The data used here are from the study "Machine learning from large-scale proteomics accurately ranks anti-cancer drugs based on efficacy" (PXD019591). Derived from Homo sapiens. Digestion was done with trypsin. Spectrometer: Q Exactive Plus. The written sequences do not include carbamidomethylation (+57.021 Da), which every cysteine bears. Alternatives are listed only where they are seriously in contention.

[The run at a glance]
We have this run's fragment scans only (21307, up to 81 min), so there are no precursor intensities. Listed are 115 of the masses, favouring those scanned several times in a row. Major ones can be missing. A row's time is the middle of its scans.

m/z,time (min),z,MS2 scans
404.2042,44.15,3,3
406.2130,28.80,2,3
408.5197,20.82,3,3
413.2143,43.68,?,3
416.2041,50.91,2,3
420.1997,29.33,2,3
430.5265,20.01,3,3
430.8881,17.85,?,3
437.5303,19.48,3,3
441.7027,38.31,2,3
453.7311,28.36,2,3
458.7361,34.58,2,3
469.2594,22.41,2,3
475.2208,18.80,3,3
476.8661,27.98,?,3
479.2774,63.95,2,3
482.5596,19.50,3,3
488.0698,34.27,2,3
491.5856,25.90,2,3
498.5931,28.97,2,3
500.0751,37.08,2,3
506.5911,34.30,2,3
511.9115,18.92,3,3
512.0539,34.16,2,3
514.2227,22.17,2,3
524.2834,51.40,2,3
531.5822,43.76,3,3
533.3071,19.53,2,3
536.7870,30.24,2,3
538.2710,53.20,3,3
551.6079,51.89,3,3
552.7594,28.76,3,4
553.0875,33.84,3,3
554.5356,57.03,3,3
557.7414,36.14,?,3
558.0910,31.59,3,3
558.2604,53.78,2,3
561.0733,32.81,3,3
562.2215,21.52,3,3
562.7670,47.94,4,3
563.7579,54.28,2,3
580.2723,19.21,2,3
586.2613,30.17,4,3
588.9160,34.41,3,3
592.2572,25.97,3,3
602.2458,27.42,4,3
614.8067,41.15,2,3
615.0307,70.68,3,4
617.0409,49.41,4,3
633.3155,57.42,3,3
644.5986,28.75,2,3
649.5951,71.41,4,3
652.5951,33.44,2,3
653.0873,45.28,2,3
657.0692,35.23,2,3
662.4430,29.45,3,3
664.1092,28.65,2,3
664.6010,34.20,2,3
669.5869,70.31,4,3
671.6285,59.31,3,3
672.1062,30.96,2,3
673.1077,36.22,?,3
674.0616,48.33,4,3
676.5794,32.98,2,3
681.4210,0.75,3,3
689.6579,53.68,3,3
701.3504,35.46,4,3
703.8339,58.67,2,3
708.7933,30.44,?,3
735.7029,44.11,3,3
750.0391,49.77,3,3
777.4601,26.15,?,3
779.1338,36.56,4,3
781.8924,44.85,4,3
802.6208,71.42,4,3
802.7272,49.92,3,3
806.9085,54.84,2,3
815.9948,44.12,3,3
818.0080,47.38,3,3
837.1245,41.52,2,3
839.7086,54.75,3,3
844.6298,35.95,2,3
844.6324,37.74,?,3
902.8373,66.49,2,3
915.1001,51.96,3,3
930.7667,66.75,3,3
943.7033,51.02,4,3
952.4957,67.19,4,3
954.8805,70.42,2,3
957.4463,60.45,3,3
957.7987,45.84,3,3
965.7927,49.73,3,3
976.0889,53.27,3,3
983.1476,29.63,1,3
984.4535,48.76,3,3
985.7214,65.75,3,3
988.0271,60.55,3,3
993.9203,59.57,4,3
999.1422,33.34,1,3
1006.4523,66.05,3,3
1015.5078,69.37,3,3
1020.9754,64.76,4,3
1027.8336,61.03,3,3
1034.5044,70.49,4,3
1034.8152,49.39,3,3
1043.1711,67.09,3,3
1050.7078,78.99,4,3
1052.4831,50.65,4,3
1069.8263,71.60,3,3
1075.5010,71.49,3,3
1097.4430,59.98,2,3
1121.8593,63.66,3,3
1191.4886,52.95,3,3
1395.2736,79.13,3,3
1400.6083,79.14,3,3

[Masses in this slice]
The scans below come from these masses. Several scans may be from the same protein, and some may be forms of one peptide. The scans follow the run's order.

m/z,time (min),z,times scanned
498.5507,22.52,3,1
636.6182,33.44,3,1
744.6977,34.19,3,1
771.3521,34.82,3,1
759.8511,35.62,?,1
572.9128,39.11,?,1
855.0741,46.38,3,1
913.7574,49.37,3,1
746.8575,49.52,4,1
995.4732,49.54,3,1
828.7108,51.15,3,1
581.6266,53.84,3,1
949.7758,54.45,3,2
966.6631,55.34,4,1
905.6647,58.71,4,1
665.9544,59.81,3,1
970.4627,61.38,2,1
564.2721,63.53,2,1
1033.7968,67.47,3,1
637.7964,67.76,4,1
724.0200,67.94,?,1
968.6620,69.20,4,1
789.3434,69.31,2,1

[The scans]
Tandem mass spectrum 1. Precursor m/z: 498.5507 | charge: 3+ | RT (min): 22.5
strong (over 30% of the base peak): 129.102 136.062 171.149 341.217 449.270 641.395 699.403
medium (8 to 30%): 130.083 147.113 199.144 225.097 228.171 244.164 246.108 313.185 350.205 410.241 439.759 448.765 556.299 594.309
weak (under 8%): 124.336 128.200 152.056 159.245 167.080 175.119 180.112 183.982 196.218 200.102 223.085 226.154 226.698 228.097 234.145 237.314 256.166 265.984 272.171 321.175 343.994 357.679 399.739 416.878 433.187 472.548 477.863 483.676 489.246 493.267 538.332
First choice: unassigned

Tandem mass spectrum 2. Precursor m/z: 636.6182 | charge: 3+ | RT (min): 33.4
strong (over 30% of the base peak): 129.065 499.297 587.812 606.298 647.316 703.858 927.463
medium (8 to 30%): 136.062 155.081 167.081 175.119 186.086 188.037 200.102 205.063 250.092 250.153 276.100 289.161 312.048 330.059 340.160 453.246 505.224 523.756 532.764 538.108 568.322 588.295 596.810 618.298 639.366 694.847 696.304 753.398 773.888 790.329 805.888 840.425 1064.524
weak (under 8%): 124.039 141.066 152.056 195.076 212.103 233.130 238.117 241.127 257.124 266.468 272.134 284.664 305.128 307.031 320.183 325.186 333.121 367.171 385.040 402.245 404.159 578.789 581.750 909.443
First choice: AGAGM(ox)ITQHSSNAS(ph)PINR
Confidence in the match: firm, 99%
Other candidates: none close
Protein: SAFB-like transcription modulator (SLTM, Q9NWH9)
Fragment matches: y4 (499.297), y9-H3PO4 (927.463), y12-H3PO4++ (647.316), y13-H3PO4++ (703.858), b2 (129.065), y8-H3PO4 (840.425), y10-H3PO4++ (532.764), y10-H3PO4 (1064.524), b5-CH4SO (340.160), internal GM(ox) (205.063), y5-H3PO4 (568.322), y1 (175.119), y7-H3PO4 (753.398), y15-H3PO4++ (805.888), y12++ (696.304), y2 (289.161), b3 (200.102), y4++ (250.153), b6-CH4SO (453.246), internal AGM(ox) (276.100), internal NA (186.086), y10++ (581.750), b5 (404.159), internal PIN (325.186), internal TQH (367.171), y2-NH3 (272.134), y3 (402.245), b4 (257.124), y6-H3PO4++ (320.183), internal GAGM(ox) (333.121), y5-H3PO4++ (284.664)

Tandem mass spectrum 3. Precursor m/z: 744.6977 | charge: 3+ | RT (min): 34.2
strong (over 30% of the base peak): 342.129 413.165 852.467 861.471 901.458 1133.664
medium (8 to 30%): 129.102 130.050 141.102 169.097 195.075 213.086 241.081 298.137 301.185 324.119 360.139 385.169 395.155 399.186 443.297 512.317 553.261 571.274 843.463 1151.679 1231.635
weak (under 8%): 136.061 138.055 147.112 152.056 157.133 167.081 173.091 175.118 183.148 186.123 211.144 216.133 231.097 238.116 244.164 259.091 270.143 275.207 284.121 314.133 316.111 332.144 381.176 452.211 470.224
First choice: (ac)-SETAPAETATPAPVEKS(ph)PAKK
Confidence in the match: good, 90%
Other candidates: none close
Protein: Histone H1.5 (H1-5, P16401)
Fragment matches: b3-H2O (342.129), y17-H3PO4++ (852.467), b4-H2O (413.165), y17++ (901.458), y11-H3PO4 (1133.664), b2-H2O (241.081), internal PAE (298.137), y11 (1231.635), y1-H2O (129.102), internal AP (169.097), y4 (443.297), internal PAETAT (571.274), b3 (360.139), internal ETAP (399.186), y5-H3PO4 (512.317), b1 (130.050), internal AP-CO (141.102), b2 (259.091), internal PAETA (470.224), internal TAP (270.143), a3 (332.144), y2 (275.207), internal TA (173.091), a2 (231.097), y1 (147.112)

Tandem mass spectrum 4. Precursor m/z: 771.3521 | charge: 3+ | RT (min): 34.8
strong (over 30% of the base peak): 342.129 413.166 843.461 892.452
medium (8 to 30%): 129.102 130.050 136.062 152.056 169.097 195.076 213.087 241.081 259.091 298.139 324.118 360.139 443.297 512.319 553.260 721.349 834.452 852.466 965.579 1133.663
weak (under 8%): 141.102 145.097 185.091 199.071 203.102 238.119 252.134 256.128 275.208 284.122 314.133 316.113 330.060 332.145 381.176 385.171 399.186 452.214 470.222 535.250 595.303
Relative to scan 3, this peptide measures about 79.96 Da heavier. Recurring here: scan 3's b1, b2, b3, y2 and y4.
First choice: (ac)-SETAPAETAT(ph)PAPVEKS(ph)PAKK
Confidence in the match: fair, 75%
Other candidates: (ac)-SETAPAET(ph)ATPAPVEKS(ph)PAKK - speculative, 15%
The peaks do not settle the modification site.
Protein: Histone H1.5 (H1-5, P16401)
Fragment matches for the leading candidate: b3-H2O (342.129), y17-H3PO4++ (892.452), b4-H2O (413.166), y4 (443.297), b2-H2O (241.081), y11-H3PO4 (1133.663), b3 (360.139), internal PAE (298.139), y1-H2O (129.102), internal AP (169.097), y5-H3PO4 (512.319), b1 (130.050), y9-H3PO4 (965.579), b2 (259.091), internal AP-CO (141.102), a3 (332.145), internal ETAP (399.186), internal PAETA (470.222), y2 (275.208)

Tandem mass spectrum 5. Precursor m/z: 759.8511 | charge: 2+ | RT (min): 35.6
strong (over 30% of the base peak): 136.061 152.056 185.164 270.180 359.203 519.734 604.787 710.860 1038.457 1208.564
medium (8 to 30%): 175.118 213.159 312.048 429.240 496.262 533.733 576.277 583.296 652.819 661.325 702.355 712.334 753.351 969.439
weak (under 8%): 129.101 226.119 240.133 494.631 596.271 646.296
First choice: VIGIS(ph)QEESHPSR
Confidence in the match: firm, 99%
Other candidates: none close
Protein: Zinc finger protein 40 (HIVEP1, P15822)
Fragment matches: y11-H3PO4++ (604.787), y3 (359.203), y11-H3PO4 (1208.564), a2 (185.164), y9-H3PO4 (1038.457), y9-H3PO4++ (519.734), precursor-H3PO4++ (710.860), b3 (270.180), y6 (712.334), b2 (213.159), y12-H3PO4++ (661.325), y8 (969.439), y5 (583.296), y10-H3PO4++ (576.277), y4 (496.262), y1 (175.118)

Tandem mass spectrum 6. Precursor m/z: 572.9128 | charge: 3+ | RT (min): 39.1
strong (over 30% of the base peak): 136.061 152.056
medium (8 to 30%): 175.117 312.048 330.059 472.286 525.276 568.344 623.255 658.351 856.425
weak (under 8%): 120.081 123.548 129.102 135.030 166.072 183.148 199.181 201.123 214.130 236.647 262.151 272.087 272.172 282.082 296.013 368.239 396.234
First choice: RGS(ph)LEM(ox)SSDGEPLSR
Confidence in the match: firm, 99%
Other candidates: none close
Protein: Zinc finger protein AEBP2 (AEBP2, Q6ZN18)
Fragment matches: y4 (472.286), y1 (175.117), b5 (623.255), y6 (658.351), b5-H3PO4 (525.276), b4-H3PO4 (396.234), y4++ (236.647), y2 (262.151), b2 (214.130)

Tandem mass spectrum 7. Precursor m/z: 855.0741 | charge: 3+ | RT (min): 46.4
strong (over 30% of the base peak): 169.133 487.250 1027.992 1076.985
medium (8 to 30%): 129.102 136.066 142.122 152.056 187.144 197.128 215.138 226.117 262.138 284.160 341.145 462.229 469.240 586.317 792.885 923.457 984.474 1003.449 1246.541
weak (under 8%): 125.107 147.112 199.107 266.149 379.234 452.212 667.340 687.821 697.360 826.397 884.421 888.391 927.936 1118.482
First choice: LTPVSLSNS(ph)PIKGADCQEVPQDK
Confidence in the match: good, 90%
Other candidates: LTPVSLS(ph)NSPIKGADCQEVPQDK - speculative, 5%
The peaks do not settle the modification site.
Protein: Transcriptional regulator ATRX (ATRX, P46100)
Fragment matches for the leading candidate: y4 (487.250), y19++ (1076.985), y19-H3PO4++ (1027.992), y11 (1246.541), b2-H2O (197.128), a2 (187.144), y14++ (792.885), b2 (215.138), internal PQD (341.145), y4-H2O (469.240), y8 (1003.449), internal PQ (226.117), internal PVS (284.160), y18-H3PO4++ (984.474), y2 (262.138), y5 (586.317), y1-H2O (129.102), y17-H3PO4++ (927.936), y7-NH3 (826.397), y12++ (687.821), y9 (1118.482), y16-H3PO4++ (884.421), internal PVS-H2O (266.149), internal TP (199.107), y1 (147.112)

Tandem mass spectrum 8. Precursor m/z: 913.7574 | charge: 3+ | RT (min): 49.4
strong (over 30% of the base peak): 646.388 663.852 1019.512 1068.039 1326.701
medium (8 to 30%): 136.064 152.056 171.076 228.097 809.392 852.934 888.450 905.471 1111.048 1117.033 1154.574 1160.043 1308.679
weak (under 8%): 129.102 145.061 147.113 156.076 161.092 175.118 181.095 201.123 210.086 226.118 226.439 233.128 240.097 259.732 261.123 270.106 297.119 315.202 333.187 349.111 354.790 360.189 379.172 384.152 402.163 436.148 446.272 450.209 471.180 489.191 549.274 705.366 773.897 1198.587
First choice: GSTSSSPYVAASHT(ph)PPINGSDSILGTR
Confidence in the match: fair, 65%
Other candidates: GSTSSSPYVAAS(ph)HTPPINGSDSILGTR - speculative, 30%
The peaks do not settle the modification site.
Protein: Transcription factor 12 (TCF12, Q99081)
Fragment matches for the leading candidate: y13 (1326.701), y21-H3PO4++ (1068.039), y13++ (663.852), y10 (1019.512), y6 (646.388), y9-NH3 (888.450), y21++ (1117.033), y9 (905.471), b3-H2O (228.097), y13-H2O (1308.679), y17-H3PO4++ (852.934), y24-H3PO4++ (1198.587), y3 (333.187), y15-H3PO4++ (773.897), internal PY (261.123), y14-H3PO4++ (705.366), y4 (446.272), internal PY-CO (233.128), y1 (175.118), internal PYV (360.189), b2 (145.061), b6-H2O (489.191), internal SI (201.123), b5-H2O (402.163)

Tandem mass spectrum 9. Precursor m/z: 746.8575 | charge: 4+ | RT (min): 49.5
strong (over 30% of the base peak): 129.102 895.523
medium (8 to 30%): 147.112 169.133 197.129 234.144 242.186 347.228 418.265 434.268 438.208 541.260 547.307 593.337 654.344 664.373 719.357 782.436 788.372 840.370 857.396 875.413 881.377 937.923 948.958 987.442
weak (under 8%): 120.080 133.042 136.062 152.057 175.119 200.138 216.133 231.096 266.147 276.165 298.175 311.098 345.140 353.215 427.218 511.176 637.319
First choice: IKPVTENLVLSSHTGFCQSS(ph)GDEALSK
Confidence in the match: fair, 75%
Other candidates: IKPVTENLVLSSHTGFCQS(ph)SGDEALSK - speculative, 10%
The peaks do not settle the modification site.
Protein: Transcriptional regulator ATRX (ATRX, P46100)
Fragment matches for the leading candidate: y1-H2O (129.102), b8 (895.523), y2 (234.144), y9-H3PO4 (875.413), internal PVTENL (654.344), b7 (782.436), y8-H3PO4 (788.372), b2 (242.186), y7 (719.357), y3 (347.228), y9-H3PO4++ (438.208), y4 (418.265), y5 (547.307), internal PVTEN (541.260), y1 (147.112), immonium F (120.080), internal PVTE (427.218), internal PVT (298.175), y2-H2O (216.133), immonium C(cam) (133.042), internal TEN (345.140)

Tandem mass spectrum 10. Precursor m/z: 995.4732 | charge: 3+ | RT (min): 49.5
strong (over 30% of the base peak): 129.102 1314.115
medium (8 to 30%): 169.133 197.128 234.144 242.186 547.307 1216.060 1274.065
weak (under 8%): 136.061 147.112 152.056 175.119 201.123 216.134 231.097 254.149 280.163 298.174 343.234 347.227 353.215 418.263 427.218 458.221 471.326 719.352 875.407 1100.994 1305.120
First choice: IKPVTENLVLSSHTGFCQSS(ph)GDEALSK
Confidence in the match: tentative, 40%
Other candidates: IKPVTENLVLSSHTGFCQS(ph)SGDEALSK - speculative, 35%; anything else - speculative, 25%
The peaks do not settle the modification site.
Protein: Transcriptional regulator ATRX (ATRX, P46100), if the peptide is right
Fragment matches for the leading candidate: y1-H2O (129.102), y2 (234.144), y23++ (1274.065), y5 (547.307), b2 (242.186), y9-H3PO4 (875.407), y3 (347.227), internal PVTE (427.218), y4 (418.263), y7 (719.352), internal TENL (458.221), internal PVT (298.174), y1 (147.112), y2-H2O (216.134), internal PVT-H2O (280.163), y4-NH3++ (201.123)

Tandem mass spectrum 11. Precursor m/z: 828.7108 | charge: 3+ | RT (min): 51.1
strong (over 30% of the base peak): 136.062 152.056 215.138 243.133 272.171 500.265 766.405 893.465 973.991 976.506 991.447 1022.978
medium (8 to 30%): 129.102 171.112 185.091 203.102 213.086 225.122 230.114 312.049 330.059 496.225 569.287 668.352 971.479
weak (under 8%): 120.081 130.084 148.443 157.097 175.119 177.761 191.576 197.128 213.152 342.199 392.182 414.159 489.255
First choice: ELVPDSNSTQLKT(ph)PQVS(ph)PMPR
Confidence in the match: speculative, 35%
Other candidates: ELVPDS(ph)NSTQLKTPQVS(ph)PMPR - speculative, 25%; ELVPDSNS(ph)TQLKTPQVS(ph)PMPR - speculative, 20%; ELVPDSNST(ph)QLKTPQVS(ph)PMPR - speculative, 10%
The peaks do not settle the modification site.
Protein: Zinc finger protein 521 (ZNF521, Q96K83)
Fragment matches for the leading candidate: a2 (215.138), b2 (243.133), y8-H3PO4 (893.465), y4 (500.265), y18-H3PO4++ (1022.978), y8 (991.447), y2 (272.171), b2-H2O (225.122), y6-H3PO4 (668.352), internal PD (213.086), y8++ (496.225), y5-H3PO4 (569.287), internal TQ (230.114), internal PD-CO (185.091), y1 (175.119), internal PDSN (414.159), internal VP (197.128), b3 (342.199)

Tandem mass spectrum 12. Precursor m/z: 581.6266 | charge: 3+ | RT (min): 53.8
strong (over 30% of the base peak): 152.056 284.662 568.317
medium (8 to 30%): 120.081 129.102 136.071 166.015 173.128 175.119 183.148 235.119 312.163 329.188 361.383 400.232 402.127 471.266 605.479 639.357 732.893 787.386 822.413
First choice: M(ox)VQLS(ph)PPALAAPAAPGR
Confidence in the match: good, 90%
Other candidates: none close
Protein: T-cell acute lymphocytic leukemia protein 1 (TAL1, P17542)
Fragment matches: y6 (568.317), y6++ (284.662), b8-H3PO4 (822.413), y5 (471.266), y1 (175.119), y4 (400.232), y3 (329.188), y7 (639.357), y3-NH3 (312.163)

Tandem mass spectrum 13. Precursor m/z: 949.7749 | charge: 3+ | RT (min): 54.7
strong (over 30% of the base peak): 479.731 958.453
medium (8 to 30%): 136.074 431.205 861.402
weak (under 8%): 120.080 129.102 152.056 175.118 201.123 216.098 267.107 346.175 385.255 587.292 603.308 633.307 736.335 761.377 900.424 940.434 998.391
First choice: LSYPPHSVS(ph)PTDINTSLPPMSSFHR
Confidence in the match: tentative, 55%
Other candidates: LSYPPHS(ph)VSPTDINTSLPPMSSFHR - speculative, 15%; LSYPPHSVSPTDINTS(ph)LPPMSSFHR - speculative, 5%; LSYPPHSVSPTDINT(ph)SLPPMSSFHR - speculative, 5%; anything else - speculative, 20%
The peaks do not settle the modification site.
Protein: Transcription factor 12 (TCF12, Q99081)
Fragment matches for the leading candidate: y8 (958.453), y8++ (479.731), y7 (861.402), immonium Y (136.074), y7++ (431.205), y8-H2O (940.434), y5 (633.307), y1 (175.118), b2 (201.123), internal NT (216.098), b3-H2O (346.175), immonium F (120.080)

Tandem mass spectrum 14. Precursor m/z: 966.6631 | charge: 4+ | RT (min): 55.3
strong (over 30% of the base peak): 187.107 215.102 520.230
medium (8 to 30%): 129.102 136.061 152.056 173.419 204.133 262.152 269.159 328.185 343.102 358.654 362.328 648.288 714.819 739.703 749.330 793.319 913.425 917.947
First choice: DVISNTS(ph)DVIGTCEAADVAQKVDEDSAEDTQSNDGK
Confidence in the match: speculative, 20%
Other candidates: DVISNTSDVIGTCEAADVAQKVDEDS(ph)AEDTQSNDGK - speculative, 10%; DVISNT(ph)SDVIGTCEAADVAQKVDEDSAEDTQSNDGK - speculative, 10%; DVIS(ph)NTSDVIGTCEAADVAQKVDEDSAEDTQSNDGK - speculative, 10%; anything else - tentative, 50%
The peaks do not settle the modification site.
Protein: STE20-like serine/threonine-protein kinase (SLK, Q9H2G2), if the peptide is right
Fragment matches for the leading candidate: b2 (215.102), a2 (187.107), y5 (520.230), y1-H2O (129.102), y2 (204.133), b9-H3PO4 (913.425), y7 (749.330), y6 (648.288), b3 (328.185)

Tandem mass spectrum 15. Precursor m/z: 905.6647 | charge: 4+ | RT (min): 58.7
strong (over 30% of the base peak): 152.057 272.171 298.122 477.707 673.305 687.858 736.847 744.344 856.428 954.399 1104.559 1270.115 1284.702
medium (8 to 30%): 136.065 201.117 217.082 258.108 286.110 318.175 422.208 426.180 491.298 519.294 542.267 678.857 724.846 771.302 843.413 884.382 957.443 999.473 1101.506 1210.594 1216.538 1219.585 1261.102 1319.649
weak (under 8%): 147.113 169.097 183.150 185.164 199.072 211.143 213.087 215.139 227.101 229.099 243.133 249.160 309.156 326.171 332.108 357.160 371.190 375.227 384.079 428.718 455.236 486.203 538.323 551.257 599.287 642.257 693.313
First choice: SES(ph)PMQEIVTDDGENLRPIVIDGSNVAMSHGNK
Confidence in the match: good, 95%
Other candidates: none close
Protein: Probable ribonuclease ZC3H12C (ZC3H12C, Q9C0D7)
Fragment matches: y7 (744.344), y24++ (1270.115), y21++ (1104.559), y6 (673.305), y5 (542.267), y9 (957.443), y11 (1101.506), y8 (843.413), y12 (1216.538), y23++ (1219.585), y25++ (1319.649), y24-H2O++ (1261.102), b7-H3PO4 (771.302), b8-H3PO4 (884.382), y3 (318.175), y23-H2O++ (1210.594), b2 (217.082), internal QE (258.108), y8++ (422.208), b6-H3PO4 (642.257), internal QEI (371.190), y4 (455.236), y1 (147.113), internal EI-CO (215.139), y11++ (551.257), internal PMQE (486.203), internal PI (211.143), internal EI (243.133), b3 (384.079), internal PM (229.099), internal PMQEI (599.287), internal TDD (332.108), internal PMQ (357.160), internal PIVID (538.323), internal PI-CO (183.150), b2-H2O (199.072)

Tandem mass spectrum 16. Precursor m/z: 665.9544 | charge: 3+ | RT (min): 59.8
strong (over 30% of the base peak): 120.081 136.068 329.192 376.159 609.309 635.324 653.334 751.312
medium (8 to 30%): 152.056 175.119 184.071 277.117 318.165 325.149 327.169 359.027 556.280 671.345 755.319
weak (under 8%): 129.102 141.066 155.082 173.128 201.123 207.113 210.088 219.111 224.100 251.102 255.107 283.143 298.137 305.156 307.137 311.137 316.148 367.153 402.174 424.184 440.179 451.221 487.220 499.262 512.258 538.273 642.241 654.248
First choice: ISDYFEFAGGSAPGTS(ph)PGR
Confidence in the match: good, 85%
Other candidates: ISDYFEFAGGSAPGT(ph)SPGR - speculative, 5%
The peaks do not settle the modification site.
Protein: Serine/threonine-protein kinase tousled-like 2 (TLK2, Q86UE8)
Fragment matches for the leading candidate: y7-H3PO4 (653.334), y7++ (376.159), y7 (751.312), y3 (329.192), immonium F (120.081), internal FE (277.117), y6-H3PO4 (556.280), y7-H3PO4++ (327.169), y1 (175.119), b6 (755.319), b3 (316.148), internal YF-CO (283.143), a2 (173.128), internal YFE (440.179), y5-H3PO4 (499.262), internal YF (311.137), y7-H2O++ (367.153), internal PG (155.082), internal FEF (424.184), b3-H2O (298.137), internal FA (219.111), b2 (201.123)

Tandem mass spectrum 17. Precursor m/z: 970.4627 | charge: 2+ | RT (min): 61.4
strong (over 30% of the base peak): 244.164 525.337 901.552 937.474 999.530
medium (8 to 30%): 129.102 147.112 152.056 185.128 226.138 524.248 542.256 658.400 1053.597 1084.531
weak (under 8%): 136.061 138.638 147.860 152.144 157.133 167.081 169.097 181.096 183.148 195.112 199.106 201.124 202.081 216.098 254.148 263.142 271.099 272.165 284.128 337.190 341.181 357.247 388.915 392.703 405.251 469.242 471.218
First choice: ALSSGGSITS(ph)PPLS(ph)PALPK
Confidence in the match: speculative, 35%
Other candidates: ALSSGGS(ph)ITSPPLS(ph)PALPK - speculative, 30%; ALS(ph)SGGSITSPPLS(ph)PALPK - speculative, 10%; ALSS(ph)GGSITSPPLS(ph)PALPK - speculative, 10%; anything else - speculative, 15%
The peaks do not settle the modification site.
Protein: GRB10-interacting GYF protein 2 (GIGYF2, Q6Y7W6)
Fragment matches for the leading candidate: y2 (244.164), y9-H3PO4 (901.552), y5 (525.337), y9 (999.530), y1-H2O (129.102), b7-H2O (542.256), b2 (185.128), y1 (147.112), internal LS (201.124), b3-H2O (254.148), a2 (157.133), y3 (357.247), b4-H2O (341.181), internal SGG (202.081), internal PA (169.097), internal PP (195.112)

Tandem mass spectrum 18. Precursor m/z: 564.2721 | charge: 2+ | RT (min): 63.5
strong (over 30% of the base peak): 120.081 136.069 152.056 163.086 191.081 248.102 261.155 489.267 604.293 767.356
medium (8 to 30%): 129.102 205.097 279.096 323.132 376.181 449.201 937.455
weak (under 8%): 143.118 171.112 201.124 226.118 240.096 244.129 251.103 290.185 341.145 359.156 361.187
First choice: (carb)-FGIYDIDNK
Confidence in the match: good, 90%
Other candidates: none close
Protein: Copine-1 (CPNE1, Q99829)
Fragment matches: immonium F (120.081), y6 (767.356), a1 (163.086), y2 (261.155), b2 (248.102), y4 (489.267), y5 (604.293), b1 (191.081), y3 (376.181), y1-H2O (129.102), y8 (937.455), internal YD (279.096), internal GIYD (449.201), b3 (361.187), y2-NH3 (244.129), internal GI-CO (143.118), internal YD-CO (251.103), y3-NH3 (359.156), internal GI (171.112)

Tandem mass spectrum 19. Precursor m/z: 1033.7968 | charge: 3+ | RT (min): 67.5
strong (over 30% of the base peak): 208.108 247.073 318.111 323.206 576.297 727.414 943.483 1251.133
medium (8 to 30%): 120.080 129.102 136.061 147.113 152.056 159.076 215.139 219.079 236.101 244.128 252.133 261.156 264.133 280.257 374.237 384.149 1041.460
First choice: TGSSS(ph)PPGGPPKPGSQLDSMLGS(ph)LQSDLNK
Confidence in the match: speculative, 25%
Other candidates: TGSSSPPGGPPKPGSQLDS(ph)MLGS(ph)LQSDLNK - speculative, 15%; TGSS(ph)SPPGGPPKPGSQLDSMLGS(ph)LQSDLNK - speculative, 5%; TGS(ph)SSPPGGPPKPGSQLDSMLGS(ph)LQSDLNK - speculative, 5%; anything else - tentative, 50%
The peaks do not settle the modification site.
Protein: Paxillin (PXN, P49023), if the peptide is right
Fragment matches for the leading candidate: y9-H3PO4 (943.483), y5 (576.297), internal PPK (323.206), y9 (1041.460), y3 (374.237), y2 (261.156), b2 (159.076), y2-NH3 (244.128), y1 (147.113), y1-H2O (129.102), internal PPG (252.133)

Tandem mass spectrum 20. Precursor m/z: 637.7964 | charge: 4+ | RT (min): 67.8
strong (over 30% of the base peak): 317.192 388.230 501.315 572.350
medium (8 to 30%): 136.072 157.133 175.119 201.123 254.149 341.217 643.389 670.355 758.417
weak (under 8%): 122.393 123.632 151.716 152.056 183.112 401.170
First choice: LS(ph)AITMALQYGSESEEDAALAAAR
Confidence in the match: speculative, 35%
Other candidates: LSAIT(ph)MALQYGSESEEDAALAAAR - speculative, 30%; LSAITMALQYGSES(ph)EEDAALAAAR - speculative, 10%; LSAITMALQYGS(ph)ESEEDAALAAAR - speculative, 10%; anything else - speculative, 15%
The peaks do not settle the modification site.
Protein: Protein polybromo-1 (PBRM1, Q86U86)
Fragment matches for the leading candidate: y4 (388.230), y5 (501.315), y6 (572.350), y3 (317.192), y8 (758.417), b7-H3PO4 (670.355), y7 (643.389), b3-H3PO4 (254.149), y1 (175.119), b2-H3PO4 (183.112)

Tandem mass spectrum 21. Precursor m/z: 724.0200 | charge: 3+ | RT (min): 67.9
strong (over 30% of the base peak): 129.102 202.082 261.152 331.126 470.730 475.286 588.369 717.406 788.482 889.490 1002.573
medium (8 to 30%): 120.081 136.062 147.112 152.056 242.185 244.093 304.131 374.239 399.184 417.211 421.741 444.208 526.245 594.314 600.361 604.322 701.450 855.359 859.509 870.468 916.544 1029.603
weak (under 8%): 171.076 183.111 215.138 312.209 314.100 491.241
First choice: KLS(ph)FTES(ph)LTSGASLLTLNK
Confidence in the match: speculative, 25%
Other candidates: KLSFT(ph)ES(ph)LTSGASLLTLNK - speculative, 15%; KLS(ph)FTESLT(ph)SGASLLTLNK - speculative, 10%; KLS(ph)FT(ph)ESLTSGASLLTLNK - speculative, 10%; anything else - tentative, 40%
The peaks do not settle the modification site.
Protein: Nuclear factor NF-kappa-B p105 subunit (NFKB1, P19838), if the peptide is right
Fragment matches for the leading candidate: y7 (788.482), y4 (475.286), y5 (588.369), y1-H2O (129.102), y2 (261.152), y9 (916.544), y3 (374.239), b7-H3PO4 (855.359), immonium F (120.081), b2 (242.185), y6 (701.450), y1 (147.112)

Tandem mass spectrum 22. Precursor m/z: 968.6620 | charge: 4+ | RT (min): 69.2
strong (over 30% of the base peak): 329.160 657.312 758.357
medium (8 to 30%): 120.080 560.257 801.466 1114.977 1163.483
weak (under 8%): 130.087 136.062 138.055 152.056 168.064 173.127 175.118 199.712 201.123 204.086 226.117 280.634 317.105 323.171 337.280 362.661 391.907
First choice: no confident match

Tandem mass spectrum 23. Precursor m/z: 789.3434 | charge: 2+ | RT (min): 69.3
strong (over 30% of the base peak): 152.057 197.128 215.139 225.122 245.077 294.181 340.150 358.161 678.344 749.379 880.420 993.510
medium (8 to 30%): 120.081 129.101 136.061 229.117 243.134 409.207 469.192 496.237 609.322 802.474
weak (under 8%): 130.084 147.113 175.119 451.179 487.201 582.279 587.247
First choice: ELDELMAS(ph)LSDFK
Confidence in the match: firm, 99%
Other candidates: none close
Protein: Paxillin (PXN, P49023)
Fragment matches: y7-H3PO4 (749.379), y8-H3PO4 (880.420), internal DE (245.077), a2 (215.139), b3 (358.161), b3-H2O (340.150), y9-H3PO4 (993.510), y2 (294.181), b2-H2O (225.122), y6-H3PO4 (678.344), y4 (496.237), b2 (243.134), y1-H2O (129.101), b4-H2O (469.192), y3 (409.207), immonium F (120.081), y5 (609.322), internal LD (229.117), y1 (147.113), b4 (487.201), b5-H2O (582.279), y1-NH3 (130.084)

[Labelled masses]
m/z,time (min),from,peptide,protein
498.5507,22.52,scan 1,unknown,-
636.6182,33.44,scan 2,AGAGM(ox)ITQHSSNAS(ph)PINR,SLTM
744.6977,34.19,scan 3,(ac)-SETAPAETATPAPVEKS(ph)PAKK,H1-5
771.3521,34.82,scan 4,(ac)-SETAPAETAT(ph)PAPVEKS(ph)PAKK (site uncertain),H1-5
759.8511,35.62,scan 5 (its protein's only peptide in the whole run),VIGIS(ph)QEESHPSR,HIVEP1 (rests on one peptide)
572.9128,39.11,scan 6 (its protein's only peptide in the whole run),RGS(ph)LEM(ox)SSDGEPLSR,AEBP2 (rests on one peptide)
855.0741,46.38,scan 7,LTPVSLSNS(ph)PIKGADCQEVPQDK (site uncertain),ATRX
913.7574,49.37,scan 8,GSTSSSPYVAASHT(ph)PPINGSDSILGTR (site uncertain),TCF12
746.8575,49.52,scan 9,IKPVTENLVLSSHTGFCQSS(ph)GDEALSK (site uncertain),ATRX
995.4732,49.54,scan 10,IKPVTENLVLSSHTGFCQSS(ph)GDEALSK (only a guess),"ATRX, if the peptide is right"
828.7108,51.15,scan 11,ELVPDSNSTQLKT(ph)PQVS(ph)PMPR (site uncertain),ZNF521
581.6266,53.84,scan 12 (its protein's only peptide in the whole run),M(ox)VQLS(ph)PPALAAPAAPGR,TAL1 (rests on one peptide)
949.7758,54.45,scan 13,LSYPPHSVS(ph)PTDINTSLPPMSSFHR (site uncertain),TCF12
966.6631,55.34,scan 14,DVISNTS(ph)DVIGTCEAADVAQKVDEDSAEDTQSNDGK (only a guess),"SLK, if the peptide is right"
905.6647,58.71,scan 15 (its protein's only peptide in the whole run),SES(ph)PMQEIVTDDGENLRPIVIDGSNVAMSHGNK,ZC3H12C (rests on one peptide)
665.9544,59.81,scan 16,ISDYFEFAGGSAPGTS(ph)PGR (site uncertain),TLK2
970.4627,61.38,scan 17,ALSSGGSITS(ph)PPLS(ph)PALPK (site uncertain),GIGYF2
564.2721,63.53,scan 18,(carb)-FGIYDIDNK,CPNE1
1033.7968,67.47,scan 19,TGSSS(ph)PPGGPPKPGSQLDSMLGS(ph)LQSDLNK (only a guess),"PXN, if the peptide is right"
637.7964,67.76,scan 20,LS(ph)AITMALQYGSESEEDAALAAAR (site uncertain),PBRM1
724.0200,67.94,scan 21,KLS(ph)FTES(ph)LTSGASLLTLNK (only a guess),"NFKB1, if the peptide is right"
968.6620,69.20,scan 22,unknown,-
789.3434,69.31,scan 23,ELDELMAS(ph)LSDFK,PXN

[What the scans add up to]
- Scans 7 and 9: 2 peptides of Transcriptional regulator ATRX (ATRX, P46100). These scans cover residues 590-612 and 1226-1252 of its 2492 residues. Scan 10 may belong here too.
- Scans 8 and 13: 2 peptides of Transcription factor 12 (TCF12, Q99081). These scans cover residues 275-326 of its 682 residues.